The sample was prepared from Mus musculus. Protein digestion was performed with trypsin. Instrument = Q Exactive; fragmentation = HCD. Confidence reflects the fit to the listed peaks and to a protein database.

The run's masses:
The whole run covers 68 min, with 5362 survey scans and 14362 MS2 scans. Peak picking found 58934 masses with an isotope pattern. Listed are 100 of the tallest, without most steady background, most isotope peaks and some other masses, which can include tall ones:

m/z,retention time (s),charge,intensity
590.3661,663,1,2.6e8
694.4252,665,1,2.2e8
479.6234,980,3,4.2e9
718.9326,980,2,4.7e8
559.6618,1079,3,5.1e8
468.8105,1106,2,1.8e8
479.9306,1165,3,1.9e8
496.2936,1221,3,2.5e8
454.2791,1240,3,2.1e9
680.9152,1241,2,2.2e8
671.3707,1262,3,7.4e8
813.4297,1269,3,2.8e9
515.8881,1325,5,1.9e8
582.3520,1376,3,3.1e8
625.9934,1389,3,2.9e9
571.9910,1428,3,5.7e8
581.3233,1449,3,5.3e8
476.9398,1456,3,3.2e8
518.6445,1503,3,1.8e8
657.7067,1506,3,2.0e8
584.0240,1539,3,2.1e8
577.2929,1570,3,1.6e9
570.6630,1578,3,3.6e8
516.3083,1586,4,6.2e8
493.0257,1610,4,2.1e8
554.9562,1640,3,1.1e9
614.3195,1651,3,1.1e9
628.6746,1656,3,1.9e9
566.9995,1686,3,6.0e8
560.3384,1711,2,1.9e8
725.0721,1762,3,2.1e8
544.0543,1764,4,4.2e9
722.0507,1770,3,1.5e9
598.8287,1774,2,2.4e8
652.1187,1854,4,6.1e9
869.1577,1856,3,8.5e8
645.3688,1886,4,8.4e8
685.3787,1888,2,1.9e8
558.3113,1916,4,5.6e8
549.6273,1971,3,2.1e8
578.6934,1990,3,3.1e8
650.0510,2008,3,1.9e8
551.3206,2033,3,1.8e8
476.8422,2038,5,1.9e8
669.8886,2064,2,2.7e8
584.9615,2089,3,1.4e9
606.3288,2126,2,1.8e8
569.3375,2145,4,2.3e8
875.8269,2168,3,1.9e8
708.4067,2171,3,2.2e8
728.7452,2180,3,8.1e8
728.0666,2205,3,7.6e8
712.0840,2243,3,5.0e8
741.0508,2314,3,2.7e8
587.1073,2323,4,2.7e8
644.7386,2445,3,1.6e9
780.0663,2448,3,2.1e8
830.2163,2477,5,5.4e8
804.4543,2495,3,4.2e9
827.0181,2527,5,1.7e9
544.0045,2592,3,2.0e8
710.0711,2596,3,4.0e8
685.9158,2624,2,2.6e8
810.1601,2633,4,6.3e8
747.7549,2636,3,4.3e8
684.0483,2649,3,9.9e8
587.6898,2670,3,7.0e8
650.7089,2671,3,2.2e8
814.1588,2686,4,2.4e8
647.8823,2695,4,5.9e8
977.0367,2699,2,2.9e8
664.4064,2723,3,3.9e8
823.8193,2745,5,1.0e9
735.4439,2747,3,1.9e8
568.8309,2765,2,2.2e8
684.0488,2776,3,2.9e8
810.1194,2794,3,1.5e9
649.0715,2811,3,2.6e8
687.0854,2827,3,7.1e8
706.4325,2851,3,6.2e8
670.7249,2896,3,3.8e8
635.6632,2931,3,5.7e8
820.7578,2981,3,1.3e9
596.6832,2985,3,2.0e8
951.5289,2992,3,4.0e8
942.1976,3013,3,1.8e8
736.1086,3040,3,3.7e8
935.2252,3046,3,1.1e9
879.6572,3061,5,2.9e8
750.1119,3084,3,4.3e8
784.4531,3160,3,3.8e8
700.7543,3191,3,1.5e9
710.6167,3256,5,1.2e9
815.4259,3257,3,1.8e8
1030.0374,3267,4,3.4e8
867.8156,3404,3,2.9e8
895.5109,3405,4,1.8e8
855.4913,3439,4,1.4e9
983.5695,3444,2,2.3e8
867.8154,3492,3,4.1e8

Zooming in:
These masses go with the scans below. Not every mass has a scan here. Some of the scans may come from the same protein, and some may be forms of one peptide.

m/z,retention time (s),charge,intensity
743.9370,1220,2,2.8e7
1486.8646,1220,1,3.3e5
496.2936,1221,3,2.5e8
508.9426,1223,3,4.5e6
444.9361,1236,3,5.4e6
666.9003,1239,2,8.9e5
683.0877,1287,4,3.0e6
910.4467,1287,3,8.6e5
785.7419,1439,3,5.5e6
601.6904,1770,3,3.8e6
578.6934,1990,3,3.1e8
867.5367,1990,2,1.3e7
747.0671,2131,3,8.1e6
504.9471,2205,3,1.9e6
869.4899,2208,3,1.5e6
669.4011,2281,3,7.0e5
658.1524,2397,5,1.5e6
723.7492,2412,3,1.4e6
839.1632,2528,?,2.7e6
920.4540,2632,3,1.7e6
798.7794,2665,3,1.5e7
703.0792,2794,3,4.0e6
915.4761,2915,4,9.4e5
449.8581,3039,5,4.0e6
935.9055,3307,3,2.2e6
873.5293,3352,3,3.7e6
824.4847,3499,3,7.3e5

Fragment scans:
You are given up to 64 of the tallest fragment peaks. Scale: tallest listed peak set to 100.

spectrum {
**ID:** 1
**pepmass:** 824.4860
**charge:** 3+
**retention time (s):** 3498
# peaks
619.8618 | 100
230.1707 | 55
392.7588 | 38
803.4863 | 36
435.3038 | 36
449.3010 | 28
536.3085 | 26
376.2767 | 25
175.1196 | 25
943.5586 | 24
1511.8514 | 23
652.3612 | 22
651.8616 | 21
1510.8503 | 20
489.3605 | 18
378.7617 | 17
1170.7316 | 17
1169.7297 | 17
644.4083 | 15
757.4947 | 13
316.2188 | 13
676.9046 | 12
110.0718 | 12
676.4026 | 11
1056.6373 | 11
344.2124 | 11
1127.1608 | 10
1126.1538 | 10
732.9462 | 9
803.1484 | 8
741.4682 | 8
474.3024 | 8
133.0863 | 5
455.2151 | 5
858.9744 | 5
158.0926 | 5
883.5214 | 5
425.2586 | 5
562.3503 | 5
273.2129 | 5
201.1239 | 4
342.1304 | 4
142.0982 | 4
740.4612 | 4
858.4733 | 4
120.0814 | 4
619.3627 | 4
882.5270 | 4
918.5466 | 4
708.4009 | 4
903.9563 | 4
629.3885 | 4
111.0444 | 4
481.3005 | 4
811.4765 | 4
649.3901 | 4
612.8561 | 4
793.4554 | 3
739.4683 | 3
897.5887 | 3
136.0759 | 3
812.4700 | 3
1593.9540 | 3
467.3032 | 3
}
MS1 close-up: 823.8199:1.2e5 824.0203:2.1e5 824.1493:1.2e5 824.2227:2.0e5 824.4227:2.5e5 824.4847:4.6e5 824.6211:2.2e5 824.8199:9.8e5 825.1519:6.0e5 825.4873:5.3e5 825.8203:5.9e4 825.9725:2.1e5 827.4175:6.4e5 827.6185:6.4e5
Rank 1: (+229.16)-NM(+15.99)K(+229.16)IPEDILGEIAVSIVR
ID confidence: confident
Source protein: Dual specificity mitogen-activated protein kinase kinase 3 (Map2k3, O09110)
Peak labels: 175.1196 y1 | 474.3024 y4 | 644.4083 y6 | 757.4947 y7 | 943.5586 y9 | 1056.6373 y10 | 1169.7297 y11 | 1510.8503 y14 | 812.4700 y15 2+ | 344.2124 b1 | 481.3005 b4 2+ | 651.8616 b7 2+ | 708.4009 b8 2+ | 793.4554 b10 2+ | 158.0926 y1-NH3 | 740.4612 y7-NH3 | 897.5887 b4-CH4SO | 1511.8514 b9-NH3 | 316.2188 a1 | 803.1484 precursor-CH4SO 3+ | 342.1304 int(PED) | 455.2151 int(IPED) | 230.1707 tag ion | 652.3612 b7 2+ isotope | 1170.7316 y11 isotope

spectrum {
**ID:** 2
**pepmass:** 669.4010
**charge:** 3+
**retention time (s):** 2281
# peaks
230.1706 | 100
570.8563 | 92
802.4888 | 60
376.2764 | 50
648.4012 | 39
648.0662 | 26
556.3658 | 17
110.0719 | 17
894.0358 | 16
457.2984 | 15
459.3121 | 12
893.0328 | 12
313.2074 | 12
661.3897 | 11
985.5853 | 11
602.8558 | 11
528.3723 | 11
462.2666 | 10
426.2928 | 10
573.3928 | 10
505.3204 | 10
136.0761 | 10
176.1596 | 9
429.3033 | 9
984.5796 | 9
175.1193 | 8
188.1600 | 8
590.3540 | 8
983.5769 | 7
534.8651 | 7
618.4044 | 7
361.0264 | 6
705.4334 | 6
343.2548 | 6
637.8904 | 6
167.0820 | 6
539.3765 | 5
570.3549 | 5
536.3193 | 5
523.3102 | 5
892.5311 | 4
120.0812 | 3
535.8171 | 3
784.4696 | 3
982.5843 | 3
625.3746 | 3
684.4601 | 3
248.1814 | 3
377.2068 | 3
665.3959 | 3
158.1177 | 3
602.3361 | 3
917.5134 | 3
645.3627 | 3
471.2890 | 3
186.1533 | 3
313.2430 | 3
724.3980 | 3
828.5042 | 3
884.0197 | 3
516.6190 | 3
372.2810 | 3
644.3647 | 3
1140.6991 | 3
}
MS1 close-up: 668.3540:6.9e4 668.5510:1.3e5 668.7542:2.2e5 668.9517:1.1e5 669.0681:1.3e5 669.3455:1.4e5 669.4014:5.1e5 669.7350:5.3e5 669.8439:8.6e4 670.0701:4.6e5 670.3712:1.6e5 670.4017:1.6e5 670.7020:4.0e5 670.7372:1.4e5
Rank 1: (+229.16)-M(+15.99)LIEK(+229.16)DPSLEK(+229.16)
ID confidence: confident
Source protein: Periphilin-1 (Pphln1, Q8K2H1)
Peak labels: 376.2764 y1 | 505.3204 y2 | 618.4044 y3 | 705.4334 y4 | 802.4888 y5 | 917.5134 y6 | 637.8904 y7 2+ | 377.2068 b1 | 602.8558 b6 2+ | 426.2928 b2-CH4SO | 539.3765 b3-CH4SO | 1140.6991 b6-CH4SO | 648.0662 precursor-CH4SO 3+ | 602.3361 int(EK(+229.16)D) | 230.1706 tag ion | 648.4012 precursor-CH4SO 3+ isotope

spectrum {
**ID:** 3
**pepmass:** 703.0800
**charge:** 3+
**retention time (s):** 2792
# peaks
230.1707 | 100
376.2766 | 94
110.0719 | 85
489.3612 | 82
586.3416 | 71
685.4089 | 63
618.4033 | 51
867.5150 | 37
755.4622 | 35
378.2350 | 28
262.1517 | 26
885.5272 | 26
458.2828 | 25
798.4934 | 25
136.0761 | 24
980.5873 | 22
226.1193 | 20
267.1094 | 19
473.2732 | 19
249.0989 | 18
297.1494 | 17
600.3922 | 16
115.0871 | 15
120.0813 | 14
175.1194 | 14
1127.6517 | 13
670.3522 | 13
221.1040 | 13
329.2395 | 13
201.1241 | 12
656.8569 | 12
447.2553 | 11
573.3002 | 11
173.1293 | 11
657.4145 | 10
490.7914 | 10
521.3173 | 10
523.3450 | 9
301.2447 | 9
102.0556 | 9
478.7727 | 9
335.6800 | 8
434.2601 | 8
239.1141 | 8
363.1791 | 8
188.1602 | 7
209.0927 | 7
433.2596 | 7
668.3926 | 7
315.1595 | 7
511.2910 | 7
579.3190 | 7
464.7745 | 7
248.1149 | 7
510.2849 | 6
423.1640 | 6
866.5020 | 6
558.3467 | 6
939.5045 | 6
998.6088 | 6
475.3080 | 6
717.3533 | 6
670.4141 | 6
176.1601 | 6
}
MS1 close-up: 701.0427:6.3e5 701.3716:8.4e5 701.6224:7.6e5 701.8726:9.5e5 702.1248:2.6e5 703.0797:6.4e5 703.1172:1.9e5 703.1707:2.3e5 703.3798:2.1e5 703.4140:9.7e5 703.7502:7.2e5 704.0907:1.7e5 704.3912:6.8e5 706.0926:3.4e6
Rank 1: (+229.16)-VEQVLSLEPQHELK(+229.16)
ID confidence: confident
Source protein: Vesicle-associated membrane protein-associated protein B (Vapb, Q9QY76)
Peak labels: 376.2766 y1 | 489.3612 y2 | 618.4033 y3 | 755.4622 y4 | 378.2350 y4 2+ | 490.7914 y6 2+ | 329.2395 b1 | 458.2828 b2 | 586.3416 b3 | 685.4089 b4 | 798.4934 b5 | 885.5272 b6 | 998.6088 b7 | 1127.6517 b8 | 600.3922 y3-H2O | 866.5020 y5-NH3 | 433.2596 y5-H2O 2+ | 867.5150 b6-H2O | 301.2447 a1 | 558.3467 a3 | 657.4145 a4 | 173.1293 int(LS-CO) | 201.1241 int(LS) | 226.1193 int(PQ) | 239.1141 int(HE-CO) | 249.0989 int(HE-H2O) | 267.1094 int(HE) | 363.1791 int(PQH) | 102.0556 immonium E | 110.0719 immonium H | 230.1707 tag ion

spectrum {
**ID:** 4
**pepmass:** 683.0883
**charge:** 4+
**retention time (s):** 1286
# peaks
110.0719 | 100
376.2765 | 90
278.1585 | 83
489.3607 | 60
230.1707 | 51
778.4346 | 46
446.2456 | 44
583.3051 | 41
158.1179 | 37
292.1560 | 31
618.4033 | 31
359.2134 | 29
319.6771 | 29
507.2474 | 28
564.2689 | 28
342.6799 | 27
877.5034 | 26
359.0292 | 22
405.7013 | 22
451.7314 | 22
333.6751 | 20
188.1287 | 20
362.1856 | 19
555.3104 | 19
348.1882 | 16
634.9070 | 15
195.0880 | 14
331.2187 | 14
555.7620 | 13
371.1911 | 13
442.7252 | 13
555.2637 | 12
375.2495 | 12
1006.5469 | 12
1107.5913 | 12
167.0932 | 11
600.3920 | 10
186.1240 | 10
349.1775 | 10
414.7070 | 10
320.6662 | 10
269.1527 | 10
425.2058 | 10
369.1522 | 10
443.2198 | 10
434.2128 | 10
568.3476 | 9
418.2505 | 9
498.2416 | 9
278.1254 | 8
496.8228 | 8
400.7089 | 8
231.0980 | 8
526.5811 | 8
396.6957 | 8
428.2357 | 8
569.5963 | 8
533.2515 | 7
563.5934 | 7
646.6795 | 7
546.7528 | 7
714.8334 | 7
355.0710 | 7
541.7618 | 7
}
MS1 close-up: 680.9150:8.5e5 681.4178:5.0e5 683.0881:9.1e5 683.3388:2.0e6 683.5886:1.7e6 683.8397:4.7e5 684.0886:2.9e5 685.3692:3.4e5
Rank 1: (+229.16)-ESHTGSGQNVSDGHTEVC(+57.02)EIK(+229.16)
ID confidence: confident
Source protein: Uncharacterized protein C4orf54 homolog (E0CYV9)
Peak labels: 376.2765 y1 | 489.3607 y2 | 618.4033 y3 | 778.4346 y4 | 877.5034 y5 | 1006.5469 y6 | 1107.5913 y7 | 359.2134 b1 | 446.2456 b2 | 583.3051 b3 | 292.1560 b3 2+ | 342.6799 b4 2+ | 371.1911 b5 2+ | 414.7070 b6 2+ | 443.2198 b7 2+ | 507.2474 b8 2+ | 564.2689 b9 2+ | 714.8334 b12 2+ | 600.3920 y3-H2O | 428.2357 b2-H2O | 333.6751 b4-H2O 2+ | 362.1856 b5-H2O 2+ | 405.7013 b6-H2O 2+ | 434.2128 b7-H2O 2+ | 498.2416 b8-H2O 2+ | 555.2637 b9-H2O 2+ | 331.2187 a1 | 418.2505 a2 | 555.3104 a3 | 167.0932 int(GH-CO) | 195.0880 int(GH) | 231.0980 int(TE) | 110.0719 immonium H | 230.1707 tag ion | 555.7620 b9-H2O 2+ isotope

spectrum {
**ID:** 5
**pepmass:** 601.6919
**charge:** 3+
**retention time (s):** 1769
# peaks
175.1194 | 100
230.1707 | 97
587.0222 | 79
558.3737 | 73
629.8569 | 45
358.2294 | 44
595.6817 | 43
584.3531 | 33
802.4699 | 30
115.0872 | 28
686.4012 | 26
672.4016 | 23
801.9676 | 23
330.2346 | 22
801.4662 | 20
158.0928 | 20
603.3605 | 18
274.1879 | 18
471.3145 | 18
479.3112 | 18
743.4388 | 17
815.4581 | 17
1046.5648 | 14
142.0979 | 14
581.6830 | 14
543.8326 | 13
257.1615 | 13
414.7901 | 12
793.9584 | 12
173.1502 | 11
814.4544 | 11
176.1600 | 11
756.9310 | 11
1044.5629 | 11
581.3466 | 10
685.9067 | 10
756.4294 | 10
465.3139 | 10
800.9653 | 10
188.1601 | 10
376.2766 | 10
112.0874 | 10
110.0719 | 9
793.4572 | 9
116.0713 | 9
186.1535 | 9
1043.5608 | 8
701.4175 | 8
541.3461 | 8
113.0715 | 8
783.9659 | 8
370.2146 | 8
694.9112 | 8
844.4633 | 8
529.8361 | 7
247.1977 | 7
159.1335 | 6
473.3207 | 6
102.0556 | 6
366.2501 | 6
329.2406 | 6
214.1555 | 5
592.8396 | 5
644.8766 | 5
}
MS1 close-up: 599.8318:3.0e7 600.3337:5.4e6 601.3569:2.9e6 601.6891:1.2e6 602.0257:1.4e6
Rank 1: (+229.16)-QLK(+229.16)EEDGLRVR with an M+2 precursor
ID confidence: fairly confident
Source protein: Vesicle-associated membrane protein-associated protein B (Vapb, Q9QY76)
Peak labels: 175.1194 y1 | 274.1879 y2 | 844.4633 y7 | 358.2294 b1 | 471.3145 b2 | 414.7901 b3 2+ | 479.3112 b4 2+ | 543.8326 b5 2+ | 629.8569 b7 2+ | 686.4012 b8 2+ | 158.0928 y1-NH3 | 257.1615 y2-NH3 | 330.2346 a1 | 102.0556 immonium E | 112.0874 immonium R-NH3 | 230.1707 tag ion

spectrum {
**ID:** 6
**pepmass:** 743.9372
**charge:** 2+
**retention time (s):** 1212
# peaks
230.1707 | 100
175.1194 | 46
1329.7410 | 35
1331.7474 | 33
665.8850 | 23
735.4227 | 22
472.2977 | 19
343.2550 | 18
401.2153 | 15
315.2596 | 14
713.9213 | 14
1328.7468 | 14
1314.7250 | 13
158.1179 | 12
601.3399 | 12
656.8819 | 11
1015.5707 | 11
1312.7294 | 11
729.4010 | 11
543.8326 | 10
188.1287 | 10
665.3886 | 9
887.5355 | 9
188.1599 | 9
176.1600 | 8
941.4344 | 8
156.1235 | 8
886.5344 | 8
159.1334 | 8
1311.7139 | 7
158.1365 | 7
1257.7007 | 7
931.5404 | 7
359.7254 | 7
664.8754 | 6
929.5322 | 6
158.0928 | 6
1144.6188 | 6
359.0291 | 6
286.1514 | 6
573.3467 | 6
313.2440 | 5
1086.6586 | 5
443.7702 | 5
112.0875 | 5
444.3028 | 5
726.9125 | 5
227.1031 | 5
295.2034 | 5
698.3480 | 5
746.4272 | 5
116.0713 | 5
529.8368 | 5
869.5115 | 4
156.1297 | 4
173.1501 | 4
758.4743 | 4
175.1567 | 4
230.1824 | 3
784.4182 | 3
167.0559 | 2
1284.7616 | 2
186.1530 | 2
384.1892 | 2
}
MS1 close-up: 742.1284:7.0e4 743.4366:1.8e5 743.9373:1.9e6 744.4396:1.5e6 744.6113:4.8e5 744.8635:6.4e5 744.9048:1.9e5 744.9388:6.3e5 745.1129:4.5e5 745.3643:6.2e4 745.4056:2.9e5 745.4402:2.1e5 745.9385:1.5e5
Rank 1: (+229.16)-LEEQK(+229.16)PER
ID confidence: confident
Source protein: Translationally-controlled tumor protein (Tpt1, P63028)
Peak labels: 175.1194 y1 | 401.2153 y3 | 758.4743 y4 | 886.5344 y5 | 443.7702 y5 2+ | 1015.5707 y6 | 1144.6188 y7 | 343.2550 b1 | 472.2977 b2 | 601.3399 b3 | 729.4010 b4 | 1086.6586 b5 | 543.8326 b5 2+ | 656.8819 b7 2+ | 158.0928 y1-NH3 | 286.1514 y2-H2O | 384.1892 y3-NH3 | 869.5115 y5-NH3 | 315.2596 a1 | 444.3028 a2 | 573.3467 a3 | 735.4227 precursor-NH3 2+ | 112.0875 immonium R-NH3 | 230.1707 tag ion | 887.5355 y5 isotope

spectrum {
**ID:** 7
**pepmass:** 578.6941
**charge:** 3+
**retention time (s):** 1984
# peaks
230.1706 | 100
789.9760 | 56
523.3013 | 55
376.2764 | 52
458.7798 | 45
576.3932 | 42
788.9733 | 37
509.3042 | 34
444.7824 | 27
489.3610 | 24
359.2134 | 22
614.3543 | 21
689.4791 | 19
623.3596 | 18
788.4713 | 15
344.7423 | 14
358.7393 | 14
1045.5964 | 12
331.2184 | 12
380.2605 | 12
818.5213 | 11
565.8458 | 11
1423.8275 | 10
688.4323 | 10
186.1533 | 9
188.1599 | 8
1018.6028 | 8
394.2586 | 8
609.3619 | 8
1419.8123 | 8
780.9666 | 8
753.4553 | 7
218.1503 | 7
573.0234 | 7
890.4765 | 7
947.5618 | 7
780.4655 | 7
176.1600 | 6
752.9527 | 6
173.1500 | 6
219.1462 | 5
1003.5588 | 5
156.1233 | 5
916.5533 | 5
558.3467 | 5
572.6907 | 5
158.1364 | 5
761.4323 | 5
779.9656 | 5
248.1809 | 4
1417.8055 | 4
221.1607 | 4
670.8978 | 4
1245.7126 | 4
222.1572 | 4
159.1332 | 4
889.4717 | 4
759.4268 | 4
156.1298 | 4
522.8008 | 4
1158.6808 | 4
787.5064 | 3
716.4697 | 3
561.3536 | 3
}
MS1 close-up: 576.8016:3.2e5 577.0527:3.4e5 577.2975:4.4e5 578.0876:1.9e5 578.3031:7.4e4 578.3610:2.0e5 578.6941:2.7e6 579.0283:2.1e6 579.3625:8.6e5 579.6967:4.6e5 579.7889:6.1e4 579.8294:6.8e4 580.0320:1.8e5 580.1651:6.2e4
Rank 1: (+229.16)-EK(+229.16)AEELSLK(+229.16)
ID confidence: confident
Source protein: Myomesin-1 (Myom1, Q62234)
Peak labels: 376.2764 y1 | 489.3610 y2 | 576.3932 y3 | 689.4791 y4 | 818.5213 y5 | 947.5618 y6 | 1018.6028 y7 | 688.4323 y8 2+ | 359.2134 b1 | 716.4697 b2 | 358.7393 b2 2+ | 787.5064 b3 | 394.2586 b3 2+ | 916.5533 b4 | 458.7798 b4 2+ | 1045.5964 b5 | 523.3013 b5 2+ | 1158.6808 b6 | 1245.7126 b7 | 623.3596 b7 2+ | 614.3543 b7-H2O 2+ | 670.8978 b8-H2O 2+ | 331.2184 a1 | 572.6907 precursor-H2O 3+ | 573.0234 precursor-NH3 3+ | 558.3467 int(K(+229.16)AE) | 230.1706 tag ion

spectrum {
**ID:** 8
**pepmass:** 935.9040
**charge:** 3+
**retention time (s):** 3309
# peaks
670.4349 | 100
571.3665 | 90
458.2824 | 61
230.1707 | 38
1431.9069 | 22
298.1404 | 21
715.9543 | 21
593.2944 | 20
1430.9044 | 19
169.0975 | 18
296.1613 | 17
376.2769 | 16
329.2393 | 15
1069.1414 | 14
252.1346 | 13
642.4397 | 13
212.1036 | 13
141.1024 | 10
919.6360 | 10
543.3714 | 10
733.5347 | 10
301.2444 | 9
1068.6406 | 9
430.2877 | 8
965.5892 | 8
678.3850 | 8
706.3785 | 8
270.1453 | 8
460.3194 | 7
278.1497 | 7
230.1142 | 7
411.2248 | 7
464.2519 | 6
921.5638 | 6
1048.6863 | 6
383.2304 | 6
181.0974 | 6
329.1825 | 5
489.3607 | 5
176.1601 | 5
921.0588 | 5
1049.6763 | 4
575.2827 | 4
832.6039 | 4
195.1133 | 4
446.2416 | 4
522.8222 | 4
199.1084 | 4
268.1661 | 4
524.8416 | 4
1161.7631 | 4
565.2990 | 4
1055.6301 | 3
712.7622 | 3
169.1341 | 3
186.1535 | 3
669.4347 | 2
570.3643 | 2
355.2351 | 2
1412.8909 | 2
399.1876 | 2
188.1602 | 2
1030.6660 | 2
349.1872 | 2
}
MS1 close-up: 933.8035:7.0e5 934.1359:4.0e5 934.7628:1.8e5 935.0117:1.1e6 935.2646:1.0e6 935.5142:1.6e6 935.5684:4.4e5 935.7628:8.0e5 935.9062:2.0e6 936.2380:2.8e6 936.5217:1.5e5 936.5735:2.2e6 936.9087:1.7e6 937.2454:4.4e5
Rank 1: (+229.16)-VELVPPTPAEIPTAIQ(+0.98)SVK(+229.16)K(+229.16)
ID confidence: confident
Source protein: ATP synthase F(0) complex subunit g, mitochondrial (Atp5mg, Q9CPQ8)
Peak labels: 376.2769 y1 | 733.5347 y2 | 832.6039 y3 | 919.6360 y4 | 460.3194 y4 2+ | 1048.6863 y5 | 524.8416 y5 2+ | 1161.7631 y6 | 1430.9044 y9 | 715.9543 y9 2+ | 921.0588 y13 2+ | 1068.6406 y16 2+ | 329.2393 b1 | 458.2824 b2 | 571.3665 b3 | 670.4349 b4 | 965.5892 b7 | 1030.6660 y5-H2O | 1412.8909 y9-H2O | 301.2444 a1 | 430.2877 a2 | 543.3714 a3 | 642.4397 a4 | 141.1024 int(PA-CO) | 169.0975 int(PA) | 181.0974 int(PT-H2O) | 195.1133 int(PP) | 199.1084 int(PT) | 252.1346 int(TPA-H2O) | 270.1453 int(TPA) | 278.1497 int(PPT-H2O) | 296.1613 int(PPT) | 298.1404 int(PAE) | 383.2304 int(IPTA) | 399.1876 int(TPAE) | 411.2248 int(PAEI) | 464.2519 int(PPTPA) | 593.2944 int(PPTPAE) | 230.1707 tag ion | 921.5638 y13 2+ isotope | 1069.1414 y16 2+ isotope | 1431.9069 y9 isotope

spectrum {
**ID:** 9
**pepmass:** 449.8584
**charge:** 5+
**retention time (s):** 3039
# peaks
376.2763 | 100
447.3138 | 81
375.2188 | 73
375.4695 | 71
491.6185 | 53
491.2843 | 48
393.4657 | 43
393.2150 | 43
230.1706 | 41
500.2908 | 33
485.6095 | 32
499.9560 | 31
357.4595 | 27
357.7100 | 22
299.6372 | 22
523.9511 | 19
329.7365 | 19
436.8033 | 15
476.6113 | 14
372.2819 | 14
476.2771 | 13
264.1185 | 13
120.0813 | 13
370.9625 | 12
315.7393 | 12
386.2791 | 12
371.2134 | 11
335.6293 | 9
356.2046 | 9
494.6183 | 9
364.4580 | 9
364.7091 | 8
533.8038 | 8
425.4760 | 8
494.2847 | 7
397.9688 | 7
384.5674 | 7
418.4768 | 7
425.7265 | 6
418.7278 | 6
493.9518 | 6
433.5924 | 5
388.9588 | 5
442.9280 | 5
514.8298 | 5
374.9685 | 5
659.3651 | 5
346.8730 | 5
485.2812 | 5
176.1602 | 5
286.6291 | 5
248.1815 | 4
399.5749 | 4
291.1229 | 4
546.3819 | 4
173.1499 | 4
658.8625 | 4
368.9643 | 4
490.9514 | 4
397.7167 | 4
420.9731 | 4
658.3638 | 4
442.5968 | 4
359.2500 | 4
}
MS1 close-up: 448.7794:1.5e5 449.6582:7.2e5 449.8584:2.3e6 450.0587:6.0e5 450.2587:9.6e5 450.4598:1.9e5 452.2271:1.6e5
Rank 1: no confident match

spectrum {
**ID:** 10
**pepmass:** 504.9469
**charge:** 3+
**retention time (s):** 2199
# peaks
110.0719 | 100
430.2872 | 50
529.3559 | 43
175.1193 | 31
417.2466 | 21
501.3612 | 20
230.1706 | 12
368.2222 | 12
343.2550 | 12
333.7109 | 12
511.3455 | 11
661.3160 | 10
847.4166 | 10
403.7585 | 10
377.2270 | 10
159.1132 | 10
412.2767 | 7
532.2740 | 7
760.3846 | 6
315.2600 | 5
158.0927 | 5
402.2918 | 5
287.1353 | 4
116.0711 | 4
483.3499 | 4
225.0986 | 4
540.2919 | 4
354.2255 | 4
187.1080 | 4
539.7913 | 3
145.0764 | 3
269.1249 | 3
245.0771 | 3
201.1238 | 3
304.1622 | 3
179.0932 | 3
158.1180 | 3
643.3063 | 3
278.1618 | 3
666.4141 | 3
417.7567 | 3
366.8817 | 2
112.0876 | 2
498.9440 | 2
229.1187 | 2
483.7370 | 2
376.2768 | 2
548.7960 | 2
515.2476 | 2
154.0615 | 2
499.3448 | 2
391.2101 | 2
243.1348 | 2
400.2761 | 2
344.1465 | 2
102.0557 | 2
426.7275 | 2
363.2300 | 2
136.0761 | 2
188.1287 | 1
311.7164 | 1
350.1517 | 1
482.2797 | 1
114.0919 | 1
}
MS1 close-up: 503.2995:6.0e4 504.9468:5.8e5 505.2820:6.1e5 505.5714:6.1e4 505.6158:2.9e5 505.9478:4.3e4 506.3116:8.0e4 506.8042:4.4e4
Rank 1: (+229.16)-LSVHSVEDLER
ID confidence: confident
Source protein: Golgi-associated PDZ and coiled-coil motif-containing protein (Gopc, Q8BH60)
Peak labels: 175.1193 y1 | 304.1622 y2 | 417.2466 y3 | 532.2740 y4 | 661.3160 y5 | 760.3846 y6 | 847.4166 y7 | 343.2550 b1 | 430.2872 b2 | 529.3559 b3 | 666.4141 b4 | 333.7109 b4 2+ | 377.2270 b5 2+ | 548.7960 b8 2+ | 158.0927 y1-NH3 | 287.1353 y2-NH3 | 515.2476 y4-NH3 | 643.3063 y5-H2O | 483.7370 y8-H2O 2+ | 412.2767 b2-H2O | 511.3455 b3-H2O | 368.2222 b5-H2O 2+ | 417.7567 b6-H2O 2+ | 482.2797 b7-H2O 2+ | 539.7913 b8-H2O 2+ | 315.2600 a1 | 402.2918 a2 | 501.3612 a3 | 498.9440 precursor-H2O 3+ | 159.1132 int(SV-CO) | 187.1080 int(SV) | 201.1238 int(VE-CO) | 225.0986 int(HS) | 229.1187 int(VE) | 243.1348 int(LE) | 245.0771 int(ED) | 344.1465 int(VED) | 102.0557 immonium E | 110.0719 immonium H | 112.0876 immonium R-NH3 | 230.1706 tag ion | 540.2919 b8-H2O 2+ isotope

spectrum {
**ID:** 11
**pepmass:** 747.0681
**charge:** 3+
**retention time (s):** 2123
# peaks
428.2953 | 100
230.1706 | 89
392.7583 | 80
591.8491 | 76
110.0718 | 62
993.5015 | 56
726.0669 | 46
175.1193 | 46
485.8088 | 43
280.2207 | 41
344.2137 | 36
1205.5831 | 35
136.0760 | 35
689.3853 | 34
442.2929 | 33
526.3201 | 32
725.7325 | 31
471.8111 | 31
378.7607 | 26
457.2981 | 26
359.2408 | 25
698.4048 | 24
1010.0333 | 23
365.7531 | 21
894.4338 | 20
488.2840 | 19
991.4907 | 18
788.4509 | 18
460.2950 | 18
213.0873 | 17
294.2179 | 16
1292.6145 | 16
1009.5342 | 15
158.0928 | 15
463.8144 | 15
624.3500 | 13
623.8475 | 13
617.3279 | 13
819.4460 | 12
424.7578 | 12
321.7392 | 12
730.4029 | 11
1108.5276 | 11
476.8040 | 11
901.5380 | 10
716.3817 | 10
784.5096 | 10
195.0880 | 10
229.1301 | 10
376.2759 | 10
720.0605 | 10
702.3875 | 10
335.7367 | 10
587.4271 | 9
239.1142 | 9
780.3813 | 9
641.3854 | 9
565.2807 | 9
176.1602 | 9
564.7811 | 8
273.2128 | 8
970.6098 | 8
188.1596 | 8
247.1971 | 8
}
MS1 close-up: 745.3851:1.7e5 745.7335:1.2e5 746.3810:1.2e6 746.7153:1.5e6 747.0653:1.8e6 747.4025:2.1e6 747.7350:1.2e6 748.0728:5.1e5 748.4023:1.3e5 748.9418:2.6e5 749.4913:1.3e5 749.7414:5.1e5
Rank 1: (+229.16)-K(+229.16)M(+15.99)NVSPDVNYEELAR
ID confidence: confident
Source protein: 26S proteasome regulatory subunit 6A (Psmc3, O88685)
Peak labels: 175.1193 y1 | 359.2408 y3 | 488.2840 y4 | 617.3279 y5 | 894.4338 y7 | 993.5015 y8 | 1108.5276 y9 | 1205.5831 y10 | 1292.6145 y11 | 587.4271 b1 | 294.2179 b1 2+ | 424.7578 b3 2+ | 623.8475 b7 2+ | 730.4029 b9 2+ | 158.0928 y1-NH3 | 229.1301 y2-NH3 | 784.5096 b3-CH4SO | 970.6098 b5-CH4SO | 725.7325 precursor-CH4SO 3+ | 136.0760 immonium Y | 230.1706 tag ion | 624.3500 b7 2+ isotope | 726.0669 precursor-CH4SO 3+ isotope

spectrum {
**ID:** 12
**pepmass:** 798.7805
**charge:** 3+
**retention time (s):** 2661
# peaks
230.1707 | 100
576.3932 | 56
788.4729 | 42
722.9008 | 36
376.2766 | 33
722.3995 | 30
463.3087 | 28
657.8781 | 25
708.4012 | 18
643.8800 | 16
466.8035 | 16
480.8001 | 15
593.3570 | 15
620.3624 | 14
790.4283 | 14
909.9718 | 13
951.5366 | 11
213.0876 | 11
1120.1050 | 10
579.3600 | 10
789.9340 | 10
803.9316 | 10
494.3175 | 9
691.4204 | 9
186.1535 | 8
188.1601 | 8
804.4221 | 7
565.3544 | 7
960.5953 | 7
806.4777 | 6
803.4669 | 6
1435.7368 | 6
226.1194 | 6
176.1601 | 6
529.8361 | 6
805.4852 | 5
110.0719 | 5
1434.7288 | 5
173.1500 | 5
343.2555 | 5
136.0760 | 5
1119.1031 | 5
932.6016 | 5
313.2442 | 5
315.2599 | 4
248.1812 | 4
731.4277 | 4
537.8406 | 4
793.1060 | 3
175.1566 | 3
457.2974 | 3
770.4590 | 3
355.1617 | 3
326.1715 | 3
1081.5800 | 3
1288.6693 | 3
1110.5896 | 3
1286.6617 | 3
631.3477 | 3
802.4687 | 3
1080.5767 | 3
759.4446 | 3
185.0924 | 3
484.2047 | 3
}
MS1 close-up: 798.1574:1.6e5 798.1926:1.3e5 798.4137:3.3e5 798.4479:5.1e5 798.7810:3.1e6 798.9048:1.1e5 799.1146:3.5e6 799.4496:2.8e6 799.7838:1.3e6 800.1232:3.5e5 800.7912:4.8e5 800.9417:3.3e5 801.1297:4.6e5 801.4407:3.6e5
Rank 1: (+229.16)-LN(-17.03)YK(+229.16)PQEEYPDLSK(+229.16)
ID confidence: tentative
Not ruled out: (+229.16)-LNYK(+229.16)PQ(-17.03)EEYPDLSK(+229.16) - doubtful
The site of the modification is ambiguous.
Source protein: Creatine kinase M-type (Ckm, P07310), if the peptide is right
Peak labels, assuming the first: 376.2766 y1 | 463.3087 y2 | 576.3932 y3 | 691.4204 y4 | 788.4729 y5 | 951.5366 y6 | 1080.5767 y7 | 1434.7288 y10 | 343.2555 b1 | 960.5953 b4 | 480.8001 b4 2+ | 593.3570 b6 2+ | 657.8781 b7 2+ | 722.3995 b8 2+ | 803.9316 b9 2+ | 909.9718 b11 2+ | 770.4590 y5-H2O | 315.2599 a1 | 932.6016 a4 | 793.1060 precursor-NH3 3+ | 185.0924 int(PD-CO) | 213.0876 int(PD) | 226.1194 int(PQ) | 326.1715 int(PDL) | 355.1617 int(PQE) | 484.2047 int(PQEE) | 136.0760 immonium Y | 230.1707 tag ion | 722.9008 b8 2+ isotope | 1081.5800 y7 isotope | 1435.7368 y10 isotope

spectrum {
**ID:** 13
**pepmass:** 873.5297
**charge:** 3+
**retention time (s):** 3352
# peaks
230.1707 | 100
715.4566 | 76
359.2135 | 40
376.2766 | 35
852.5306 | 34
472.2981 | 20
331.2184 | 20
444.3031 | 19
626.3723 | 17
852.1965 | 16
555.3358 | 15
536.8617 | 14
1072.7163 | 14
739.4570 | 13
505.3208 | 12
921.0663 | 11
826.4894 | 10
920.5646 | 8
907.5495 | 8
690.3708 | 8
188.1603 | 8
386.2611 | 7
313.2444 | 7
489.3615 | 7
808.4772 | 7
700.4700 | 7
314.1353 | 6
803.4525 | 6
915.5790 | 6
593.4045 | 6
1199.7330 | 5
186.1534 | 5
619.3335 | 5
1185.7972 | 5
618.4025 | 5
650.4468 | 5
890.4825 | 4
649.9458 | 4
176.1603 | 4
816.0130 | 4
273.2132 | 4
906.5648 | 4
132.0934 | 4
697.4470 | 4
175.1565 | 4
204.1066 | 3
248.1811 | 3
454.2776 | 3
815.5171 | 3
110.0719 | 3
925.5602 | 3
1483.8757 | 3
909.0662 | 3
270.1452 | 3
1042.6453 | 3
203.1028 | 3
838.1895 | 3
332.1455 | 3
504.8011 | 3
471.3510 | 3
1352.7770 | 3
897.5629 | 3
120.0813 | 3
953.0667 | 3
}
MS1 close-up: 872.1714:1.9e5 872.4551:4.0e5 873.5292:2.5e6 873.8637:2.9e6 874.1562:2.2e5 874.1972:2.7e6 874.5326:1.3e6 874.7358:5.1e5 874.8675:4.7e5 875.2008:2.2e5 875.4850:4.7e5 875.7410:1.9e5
Rank 1: (+229.16)-EIM(+15.99)ALSVTETLIK(+229.16)PLEK(+229.16)
ID confidence: confident
Source protein: Rho GTPase-activating protein 10 (Arhgap10, Q6Y5D8)
Peak labels: 376.2766 y1 | 505.3208 y2 | 618.4025 y3 | 715.4566 y4 | 1072.7163 y5 | 536.8617 y5 2+ | 1185.7972 y6 | 593.4045 y6 2+ | 649.9458 y7 2+ | 700.4700 y8 2+ | 815.5171 y10 2+ | 359.2135 b1 | 472.2981 b2 | 619.3335 b3 | 690.3708 b4 | 803.4525 b5 | 890.4825 b6 | 697.4470 y4-H2O | 555.3358 b3-CH4SO | 626.3723 b4-CH4SO | 739.4570 b5-CH4SO | 826.4894 b6-CH4SO | 925.5602 b7-CH4SO | 331.2184 a1 | 444.3031 a2 | 852.1965 precursor-CH4SO 3+ | 314.1353 int(TET-H2O) | 332.1455 int(TET) | 471.3510 int(IK(+229.16)) | 230.1707 tag ion | 650.4468 y7 2+ isotope | 816.0130 y10 2+ isotope | 852.5306 precursor-CH4SO 3+ isotope

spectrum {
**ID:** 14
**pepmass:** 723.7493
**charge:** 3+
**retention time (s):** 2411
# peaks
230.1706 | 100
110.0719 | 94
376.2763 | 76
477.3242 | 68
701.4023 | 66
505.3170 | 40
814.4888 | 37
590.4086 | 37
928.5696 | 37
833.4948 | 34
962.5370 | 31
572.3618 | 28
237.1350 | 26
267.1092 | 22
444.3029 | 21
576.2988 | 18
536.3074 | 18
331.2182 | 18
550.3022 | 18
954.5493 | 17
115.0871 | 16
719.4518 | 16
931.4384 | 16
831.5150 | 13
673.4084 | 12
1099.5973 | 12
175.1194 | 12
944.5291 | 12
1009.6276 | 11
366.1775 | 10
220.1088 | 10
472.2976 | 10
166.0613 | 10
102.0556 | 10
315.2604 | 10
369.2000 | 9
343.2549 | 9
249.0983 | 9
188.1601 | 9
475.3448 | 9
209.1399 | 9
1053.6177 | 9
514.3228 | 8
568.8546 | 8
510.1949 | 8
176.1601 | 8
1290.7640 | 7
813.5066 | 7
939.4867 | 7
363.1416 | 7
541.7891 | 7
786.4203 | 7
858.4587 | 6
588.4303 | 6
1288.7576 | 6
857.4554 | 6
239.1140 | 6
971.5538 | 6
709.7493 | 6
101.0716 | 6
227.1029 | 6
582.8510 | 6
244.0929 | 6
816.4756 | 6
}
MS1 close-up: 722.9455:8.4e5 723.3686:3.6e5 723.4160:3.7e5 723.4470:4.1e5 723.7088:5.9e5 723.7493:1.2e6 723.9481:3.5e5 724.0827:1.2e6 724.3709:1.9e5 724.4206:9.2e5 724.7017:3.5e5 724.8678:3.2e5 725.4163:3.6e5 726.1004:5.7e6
Rank 1: (+229.16)-TLQELRVHENEITK(+229.16) with an M+1 precursor
ID confidence: fairly confident
Source protein: Decorin (Dcn, P28654)
Peak labels: 376.2763 y1 | 477.3242 y2 | 590.4086 y3 | 719.4518 y4 | 833.4948 y5 | 962.5370 y6 | 1099.5973 y7 | 550.3022 y7 2+ | 331.2182 b1 | 444.3029 b2 | 572.3618 b3 | 701.4023 b4 | 814.4888 b5 | 816.4756 y5-NH3 | 944.5291 y6-H2O | 541.7891 y7-NH3 2+ | 673.4084 a4 | 209.1399 int(VH-CO) | 237.1350 int(VH) | 239.1140 int(HE-CO) | 244.0929 int(EN) | 249.0983 int(HE-H2O) | 267.1092 int(HE) | 366.1775 int(VHE) | 510.1949 int(HENE) | 101.0716 immonium Q | 102.0556 immonium E | 110.0719 immonium H | 230.1706 tag ion

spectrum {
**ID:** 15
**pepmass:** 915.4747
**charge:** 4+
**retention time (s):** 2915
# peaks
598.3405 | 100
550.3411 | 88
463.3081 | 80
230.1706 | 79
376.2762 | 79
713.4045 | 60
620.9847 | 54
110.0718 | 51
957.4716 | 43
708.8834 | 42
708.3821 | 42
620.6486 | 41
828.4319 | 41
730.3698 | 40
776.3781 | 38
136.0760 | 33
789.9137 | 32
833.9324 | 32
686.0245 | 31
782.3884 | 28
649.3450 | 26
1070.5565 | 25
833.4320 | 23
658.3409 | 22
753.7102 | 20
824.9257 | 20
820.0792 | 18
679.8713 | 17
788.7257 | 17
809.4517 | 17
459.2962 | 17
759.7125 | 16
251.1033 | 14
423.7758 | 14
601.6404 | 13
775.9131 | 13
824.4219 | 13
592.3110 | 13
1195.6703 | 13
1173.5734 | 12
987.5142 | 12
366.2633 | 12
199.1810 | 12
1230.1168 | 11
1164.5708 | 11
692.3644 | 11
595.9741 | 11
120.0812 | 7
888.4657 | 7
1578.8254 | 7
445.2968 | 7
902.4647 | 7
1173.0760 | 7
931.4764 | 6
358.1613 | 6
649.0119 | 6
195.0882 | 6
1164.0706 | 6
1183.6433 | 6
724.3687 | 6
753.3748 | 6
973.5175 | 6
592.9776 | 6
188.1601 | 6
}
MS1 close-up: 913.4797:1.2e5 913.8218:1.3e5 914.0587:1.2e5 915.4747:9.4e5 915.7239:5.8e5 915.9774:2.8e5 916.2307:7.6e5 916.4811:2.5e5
Rank 1: (+229.16)-K(+229.16)TASAYDYGYSHGLTDSSLLLEDYSSK(+229.16)
ID confidence: confident
Source protein: Myomesin-1 (Myom1, Q62234)
Peak labels: 376.2762 y1 | 463.3081 y2 | 550.3411 y3 | 713.4045 y4 | 828.4319 y5 | 957.4716 y6 | 1070.5565 y7 | 1183.6433 y8 | 423.7758 b4 2+ | 459.2962 b5 2+ | 1195.6703 b7 | 598.3405 b7 2+ | 679.8713 b8 2+ | 708.3821 b9 2+ | 1578.8254 b10 | 789.9137 b10 2+ | 833.4320 b11 2+ | 601.6404 b12 3+ | 620.6486 b13 3+ | 658.3409 b14 3+ | 730.3698 b16 3+ | 445.2968 y2-H2O | 824.4219 b11-H2O 2+ | 1173.0760 b18-H2O 2+ | 1173.5734 b18-NH3 2+ | 1230.1168 b19-NH3 2+ | 195.0882 int(HG) | 251.1033 int(YS) | 358.1613 int(LED) | 110.0718 immonium H | 136.0760 immonium Y | 230.1706 tag ion | 620.9847 b13 3+ isotope | 708.8834 b9 2+ isotope | 824.9257 b11-H2O 2+ isotope | 833.9324 b11 2+ isotope

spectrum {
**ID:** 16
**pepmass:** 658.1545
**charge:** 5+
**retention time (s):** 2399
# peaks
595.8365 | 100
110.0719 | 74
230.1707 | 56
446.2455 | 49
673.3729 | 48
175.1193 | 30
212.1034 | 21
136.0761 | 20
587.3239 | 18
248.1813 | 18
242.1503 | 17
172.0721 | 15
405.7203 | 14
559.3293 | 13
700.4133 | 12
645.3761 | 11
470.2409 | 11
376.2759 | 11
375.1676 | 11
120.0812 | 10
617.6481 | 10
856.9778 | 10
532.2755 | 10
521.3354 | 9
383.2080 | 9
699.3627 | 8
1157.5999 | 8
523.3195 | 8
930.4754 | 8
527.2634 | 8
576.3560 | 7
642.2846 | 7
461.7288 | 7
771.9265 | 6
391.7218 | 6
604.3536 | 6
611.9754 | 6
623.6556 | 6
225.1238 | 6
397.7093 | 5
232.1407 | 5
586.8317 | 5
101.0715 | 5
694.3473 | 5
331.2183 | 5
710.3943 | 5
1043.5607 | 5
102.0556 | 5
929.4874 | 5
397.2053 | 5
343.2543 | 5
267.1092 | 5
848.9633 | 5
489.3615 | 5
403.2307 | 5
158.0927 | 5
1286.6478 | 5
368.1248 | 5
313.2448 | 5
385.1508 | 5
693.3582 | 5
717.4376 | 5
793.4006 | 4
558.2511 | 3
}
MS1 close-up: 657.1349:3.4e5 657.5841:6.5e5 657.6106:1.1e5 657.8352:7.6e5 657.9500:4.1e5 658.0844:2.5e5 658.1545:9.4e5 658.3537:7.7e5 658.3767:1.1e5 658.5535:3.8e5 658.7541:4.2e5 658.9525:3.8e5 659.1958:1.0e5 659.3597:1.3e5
Rank 1: (+229.16)-TDLNHENLK(+229.16)GGDDLDPNYVLSSRVR with an M+1 precursor
ID confidence: fairly confident
Source protein: Creatine kinase M-type (Ckm, P07310)
Peak labels: 175.1193 y1 | 604.3536 y5 | 717.4376 y6 | 595.8365 y10 2+ | 331.2183 b1 | 446.2455 b2 | 559.3293 b3 | 673.3729 b4 | 405.7203 b5 2+ | 470.2409 b6 2+ | 527.2634 b7 2+ | 699.3627 b15 3+ | 158.0927 y1-NH3 | 587.3239 y5-NH3 | 700.4133 y6-NH3 | 586.8317 y10-H2O 2+ | 793.4006 b5-NH3 | 397.2053 b5-NH3 2+ | 461.7288 b6-NH3 2+ | 645.3761 a4 | 212.1034 int(PN) | 267.1092 int(HE) | 375.1676 int(PNY) | 102.0556 immonium E | 110.0719 immonium H | 136.0761 immonium Y | 230.1707 tag ion | 397.7093 b5-NH3 2+ isotope

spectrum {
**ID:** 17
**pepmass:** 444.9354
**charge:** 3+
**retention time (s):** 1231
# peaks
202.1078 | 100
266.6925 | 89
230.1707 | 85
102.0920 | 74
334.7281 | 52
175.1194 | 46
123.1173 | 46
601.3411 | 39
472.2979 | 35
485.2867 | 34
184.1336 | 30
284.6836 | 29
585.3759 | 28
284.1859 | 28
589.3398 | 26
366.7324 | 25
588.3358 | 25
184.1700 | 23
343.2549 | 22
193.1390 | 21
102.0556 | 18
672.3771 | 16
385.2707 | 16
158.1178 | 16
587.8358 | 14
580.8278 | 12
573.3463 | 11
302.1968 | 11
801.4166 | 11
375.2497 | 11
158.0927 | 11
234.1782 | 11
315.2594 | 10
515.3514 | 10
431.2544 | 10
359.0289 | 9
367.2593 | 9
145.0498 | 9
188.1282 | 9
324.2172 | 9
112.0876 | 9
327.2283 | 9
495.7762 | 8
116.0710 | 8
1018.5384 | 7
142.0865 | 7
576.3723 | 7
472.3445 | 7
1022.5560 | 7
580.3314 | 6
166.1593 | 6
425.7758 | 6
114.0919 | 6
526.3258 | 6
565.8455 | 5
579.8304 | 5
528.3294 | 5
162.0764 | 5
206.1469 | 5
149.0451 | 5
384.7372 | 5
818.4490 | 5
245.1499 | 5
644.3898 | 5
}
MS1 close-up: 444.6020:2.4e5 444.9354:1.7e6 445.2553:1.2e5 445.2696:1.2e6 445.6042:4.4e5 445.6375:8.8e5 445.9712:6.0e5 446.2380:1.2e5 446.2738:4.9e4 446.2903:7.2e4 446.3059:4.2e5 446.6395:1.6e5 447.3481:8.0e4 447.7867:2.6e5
Rank 1: (+229.16)-LEEAERK(+229.16)
ID confidence: fairly confident
Source protein: Max-interacting protein 1 (Mxi1, P50540)
Peak labels: 266.6925 y2 2+ | 366.7324 y4 2+ | 431.2544 y5 2+ | 495.7762 y6 2+ | 343.2549 b1 | 472.2979 b2 | 601.3411 b3 | 672.3771 b4 | 801.4166 b5 | 515.3514 y2-NH3 | 644.3898 y3-NH3 | 315.2594 a1 | 573.3463 a3 | 102.0556 immonium E | 112.0876 immonium R-NH3 | 230.1707 tag ion

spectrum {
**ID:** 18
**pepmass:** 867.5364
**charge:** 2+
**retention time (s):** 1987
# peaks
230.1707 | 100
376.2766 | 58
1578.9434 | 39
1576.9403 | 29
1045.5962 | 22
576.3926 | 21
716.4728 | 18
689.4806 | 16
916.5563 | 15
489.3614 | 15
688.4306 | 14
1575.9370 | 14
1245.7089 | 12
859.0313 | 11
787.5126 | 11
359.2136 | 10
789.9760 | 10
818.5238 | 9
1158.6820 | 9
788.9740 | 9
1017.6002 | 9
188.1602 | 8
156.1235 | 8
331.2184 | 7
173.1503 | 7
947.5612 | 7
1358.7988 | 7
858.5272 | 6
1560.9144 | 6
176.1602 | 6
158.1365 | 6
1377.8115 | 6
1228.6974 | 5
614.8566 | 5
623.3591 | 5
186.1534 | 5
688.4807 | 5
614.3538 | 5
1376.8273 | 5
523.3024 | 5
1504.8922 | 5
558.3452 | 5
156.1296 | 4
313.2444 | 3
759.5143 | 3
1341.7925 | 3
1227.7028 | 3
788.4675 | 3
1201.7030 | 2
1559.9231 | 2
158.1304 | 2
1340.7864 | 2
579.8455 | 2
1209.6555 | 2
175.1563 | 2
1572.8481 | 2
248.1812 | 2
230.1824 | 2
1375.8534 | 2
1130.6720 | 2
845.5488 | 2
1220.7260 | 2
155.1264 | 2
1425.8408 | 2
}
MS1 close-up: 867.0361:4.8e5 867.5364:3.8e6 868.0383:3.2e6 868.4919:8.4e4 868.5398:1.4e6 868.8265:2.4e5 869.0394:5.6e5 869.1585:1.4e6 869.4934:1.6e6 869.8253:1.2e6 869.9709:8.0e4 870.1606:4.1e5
The same neutral mass as scan 7, in a different charge state and at about the same time. The peaks in common include that scan's b7 2+, y1, y2, y3, y4, y5, y6 and y8 2+.
Rank 1: (+229.16)-EK(+229.16)AEELSLK(+229.16)
ID confidence: confident
Source protein: Myomesin-1 (Myom1, Q62234)
Peak labels: 376.2766 y1 | 489.3614 y2 | 576.3926 y3 | 689.4806 y4 | 818.5238 y5 | 947.5612 y6 | 1375.8534 y8 | 688.4306 y8 2+ | 359.2136 b1 | 716.4728 b2 | 787.5126 b3 | 916.5563 b4 | 1045.5962 b5 | 523.3024 b5 2+ | 1158.6820 b6 | 579.8455 b6 2+ | 1245.7089 b7 | 623.3591 b7 2+ | 1358.7988 b8 | 1227.7028 b7-H2O | 1228.6974 b7-NH3 | 614.3538 b7-H2O 2+ | 1340.7864 b8-H2O | 331.2184 a1 | 688.4807 a2 | 759.5143 a3 | 1017.6002 a5 | 858.5272 precursor-H2O 2+ | 859.0313 precursor-NH3 2+ | 558.3452 int(K(+229.16)AE) | 230.1707 tag ion | 614.8566 b7-H2O 2+ isotope | 1341.7925 b8-H2O isotope

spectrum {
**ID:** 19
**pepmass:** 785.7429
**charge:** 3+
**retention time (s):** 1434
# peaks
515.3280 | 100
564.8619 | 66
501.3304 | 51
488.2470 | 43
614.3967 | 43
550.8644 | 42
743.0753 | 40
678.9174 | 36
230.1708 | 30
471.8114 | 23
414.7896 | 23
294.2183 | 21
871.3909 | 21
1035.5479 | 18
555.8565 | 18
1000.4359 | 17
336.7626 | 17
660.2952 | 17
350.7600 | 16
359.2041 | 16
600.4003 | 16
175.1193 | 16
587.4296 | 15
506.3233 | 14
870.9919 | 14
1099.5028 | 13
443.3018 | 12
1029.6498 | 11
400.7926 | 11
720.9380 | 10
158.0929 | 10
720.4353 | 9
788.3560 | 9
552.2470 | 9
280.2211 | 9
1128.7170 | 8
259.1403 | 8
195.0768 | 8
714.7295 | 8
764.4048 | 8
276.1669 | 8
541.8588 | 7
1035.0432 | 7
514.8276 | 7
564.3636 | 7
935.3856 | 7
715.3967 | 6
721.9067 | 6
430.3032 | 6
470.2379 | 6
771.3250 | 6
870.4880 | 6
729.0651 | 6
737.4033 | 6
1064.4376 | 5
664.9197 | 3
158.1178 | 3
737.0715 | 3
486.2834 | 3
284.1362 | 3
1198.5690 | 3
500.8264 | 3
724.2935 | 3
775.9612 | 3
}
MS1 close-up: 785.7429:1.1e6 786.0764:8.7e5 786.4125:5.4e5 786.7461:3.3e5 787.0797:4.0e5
Rank 1: (+229.16)-K(+229.16)IQGGSVVEM(+15.99)QGDEM(+15.99)TR
ID confidence: confident
Source protein: Isocitrate dehydrogenase [NADP] cytoplasmic (Idh1, O88844)
Peak labels: 175.1193 y1 | 276.1669 y2 | 552.2470 y4 | 724.2935 y6 | 587.4296 b1 | 294.2183 b1 2+ | 350.7600 b2 2+ | 414.7896 b3 2+ | 443.3018 b4 2+ | 471.8114 b5 2+ | 1029.6498 b6 | 515.3280 b6 2+ | 1128.7170 b7 | 564.8619 b7 2+ | 614.3967 b8 2+ | 678.9174 b9 2+ | 158.0929 y1-NH3 | 259.1403 y2-NH3 | 359.2041 y3-CH4SO | 488.2470 y4-CH4SO | 660.2952 y6-CH4SO | 788.3560 y7-CH4SO | 935.3856 y8-CH4SO | 1064.4376 y9-CH4SO | 506.3233 b6-H2O 2+ | 555.8565 b7-H2O 2+ | 764.4048 precursor-CH4SO 3+ | 230.1708 tag ion

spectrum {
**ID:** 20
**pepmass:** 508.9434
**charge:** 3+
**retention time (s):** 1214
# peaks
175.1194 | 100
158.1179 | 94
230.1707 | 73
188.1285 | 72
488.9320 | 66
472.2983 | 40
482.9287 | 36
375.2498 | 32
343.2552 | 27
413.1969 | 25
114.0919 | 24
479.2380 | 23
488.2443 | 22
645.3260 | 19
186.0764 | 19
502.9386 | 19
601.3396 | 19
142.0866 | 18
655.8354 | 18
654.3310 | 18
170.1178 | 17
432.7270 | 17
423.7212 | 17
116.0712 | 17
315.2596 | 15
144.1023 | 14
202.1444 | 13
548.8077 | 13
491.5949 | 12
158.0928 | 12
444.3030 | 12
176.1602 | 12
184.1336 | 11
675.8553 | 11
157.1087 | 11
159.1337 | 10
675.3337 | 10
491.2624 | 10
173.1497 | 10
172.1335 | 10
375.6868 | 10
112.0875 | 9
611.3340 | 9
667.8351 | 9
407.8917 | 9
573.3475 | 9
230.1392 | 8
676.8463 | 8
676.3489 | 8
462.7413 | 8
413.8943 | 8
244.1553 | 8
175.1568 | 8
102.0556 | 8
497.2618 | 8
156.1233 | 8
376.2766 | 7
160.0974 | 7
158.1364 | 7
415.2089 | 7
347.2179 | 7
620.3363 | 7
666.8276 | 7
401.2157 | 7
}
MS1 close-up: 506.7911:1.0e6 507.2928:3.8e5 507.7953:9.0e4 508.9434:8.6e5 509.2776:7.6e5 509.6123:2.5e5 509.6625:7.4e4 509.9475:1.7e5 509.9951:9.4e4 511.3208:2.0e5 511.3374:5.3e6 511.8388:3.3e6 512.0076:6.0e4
Rank 1: no reliable match

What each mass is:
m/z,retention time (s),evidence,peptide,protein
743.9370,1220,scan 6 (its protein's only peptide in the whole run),(+229.16)-LEEQK(+229.16)PER,Tpt1 (rests on one peptide)
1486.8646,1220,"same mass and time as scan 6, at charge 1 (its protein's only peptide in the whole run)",(+229.16)-LEEQK(+229.16)PER,Tpt1 (rests on one peptide)
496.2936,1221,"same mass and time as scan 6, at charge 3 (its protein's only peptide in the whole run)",(+229.16)-LEEQK(+229.16)PER,Tpt1 (rests on one peptide)
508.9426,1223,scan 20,unknown,-
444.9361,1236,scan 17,(+229.16)-LEEAERK(+229.16),Mxi1
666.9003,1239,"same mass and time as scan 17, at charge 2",(+229.16)-LEEAERK(+229.16),Mxi1
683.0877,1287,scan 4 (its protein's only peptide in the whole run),(+229.16)-ESHTGSGQNVSDGHTEVC(+57.02)EIK(+229.16),Uncharacterized protein C4orf54 homolog (E0CYV9) (rests on one peptide)
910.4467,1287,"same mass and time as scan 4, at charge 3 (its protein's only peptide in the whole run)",(+229.16)-ESHTGSGQNVSDGHTEVC(+57.02)EIK(+229.16),Uncharacterized protein C4orf54 homolog (E0CYV9) (rests on one peptide)
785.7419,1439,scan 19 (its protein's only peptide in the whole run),(+229.16)-K(+229.16)IQGGSVVEM(+15.99)QGDEM(+15.99)TR,Idh1 (rests on one peptide)
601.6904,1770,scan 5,(+229.16)-QLK(+229.16)EEDGLRVR with an M+2 precursor,Vapb
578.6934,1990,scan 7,(+229.16)-EK(+229.16)AEELSLK(+229.16),Myom1
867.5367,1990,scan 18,(+229.16)-EK(+229.16)AEELSLK(+229.16),Myom1
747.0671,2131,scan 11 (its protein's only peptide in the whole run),(+229.16)-K(+229.16)M(+15.99)NVSPDVNYEELAR,Psmc3 (rests on one peptide)
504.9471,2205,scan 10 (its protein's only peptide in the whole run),(+229.16)-LSVHSVEDLER,Gopc (rests on one peptide)
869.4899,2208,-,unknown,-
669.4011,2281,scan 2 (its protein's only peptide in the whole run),(+229.16)-M(+15.99)LIEK(+229.16)DPSLEK(+229.16),Pphln1 (rests on one peptide)
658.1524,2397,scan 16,(+229.16)-TDLNHENLK(+229.16)GGDDLDPNYVLSSRVR with an M+1 precursor,Ckm
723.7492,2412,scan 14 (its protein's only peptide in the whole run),(+229.16)-TLQELRVHENEITK(+229.16) with an M+1 precursor,Dcn (rests on one peptide)
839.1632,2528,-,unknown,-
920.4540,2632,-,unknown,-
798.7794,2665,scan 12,(+229.16)-LN(-17.03)YK(+229.16)PQEEYPDLSK(+229.16) (only a guess),"Ckm, if the peptide is right"
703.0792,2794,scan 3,(+229.16)-VEQVLSLEPQHELK(+229.16),Vapb
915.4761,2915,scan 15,(+229.16)-K(+229.16)TASAYDYGYSHGLTDSSLLLEDYSSK(+229.16),Myom1
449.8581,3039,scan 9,unknown,-
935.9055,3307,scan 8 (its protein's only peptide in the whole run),(+229.16)-VELVPPTPAEIPTAIQ(+0.98)SVK(+229.16)K(+229.16),Atp5mg (rests on one peptide)
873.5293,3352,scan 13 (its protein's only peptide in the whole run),(+229.16)-EIM(+15.99)ALSVTETLIK(+229.16)PLEK(+229.16),Arhgap10 (rests on one peptide)
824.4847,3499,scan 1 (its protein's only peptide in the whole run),(+229.16)-NM(+15.99)K(+229.16)IPEDILGEIAVSIVR,Map2k3 (rests on one peptide)

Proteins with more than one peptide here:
- Scans 3 and 5: 2 peptides of Vesicle-associated membrane protein-associated protein B (Vapb, Q9QY76). These scans cover residues 4-17 and 189-199 of its 243 residues.
- Scans 7, 15 and 18: 2 peptides of Myomesin-1 (Myom1, Q62234). These scans cover residues 96-122 and 228-236 of its 1667 residues.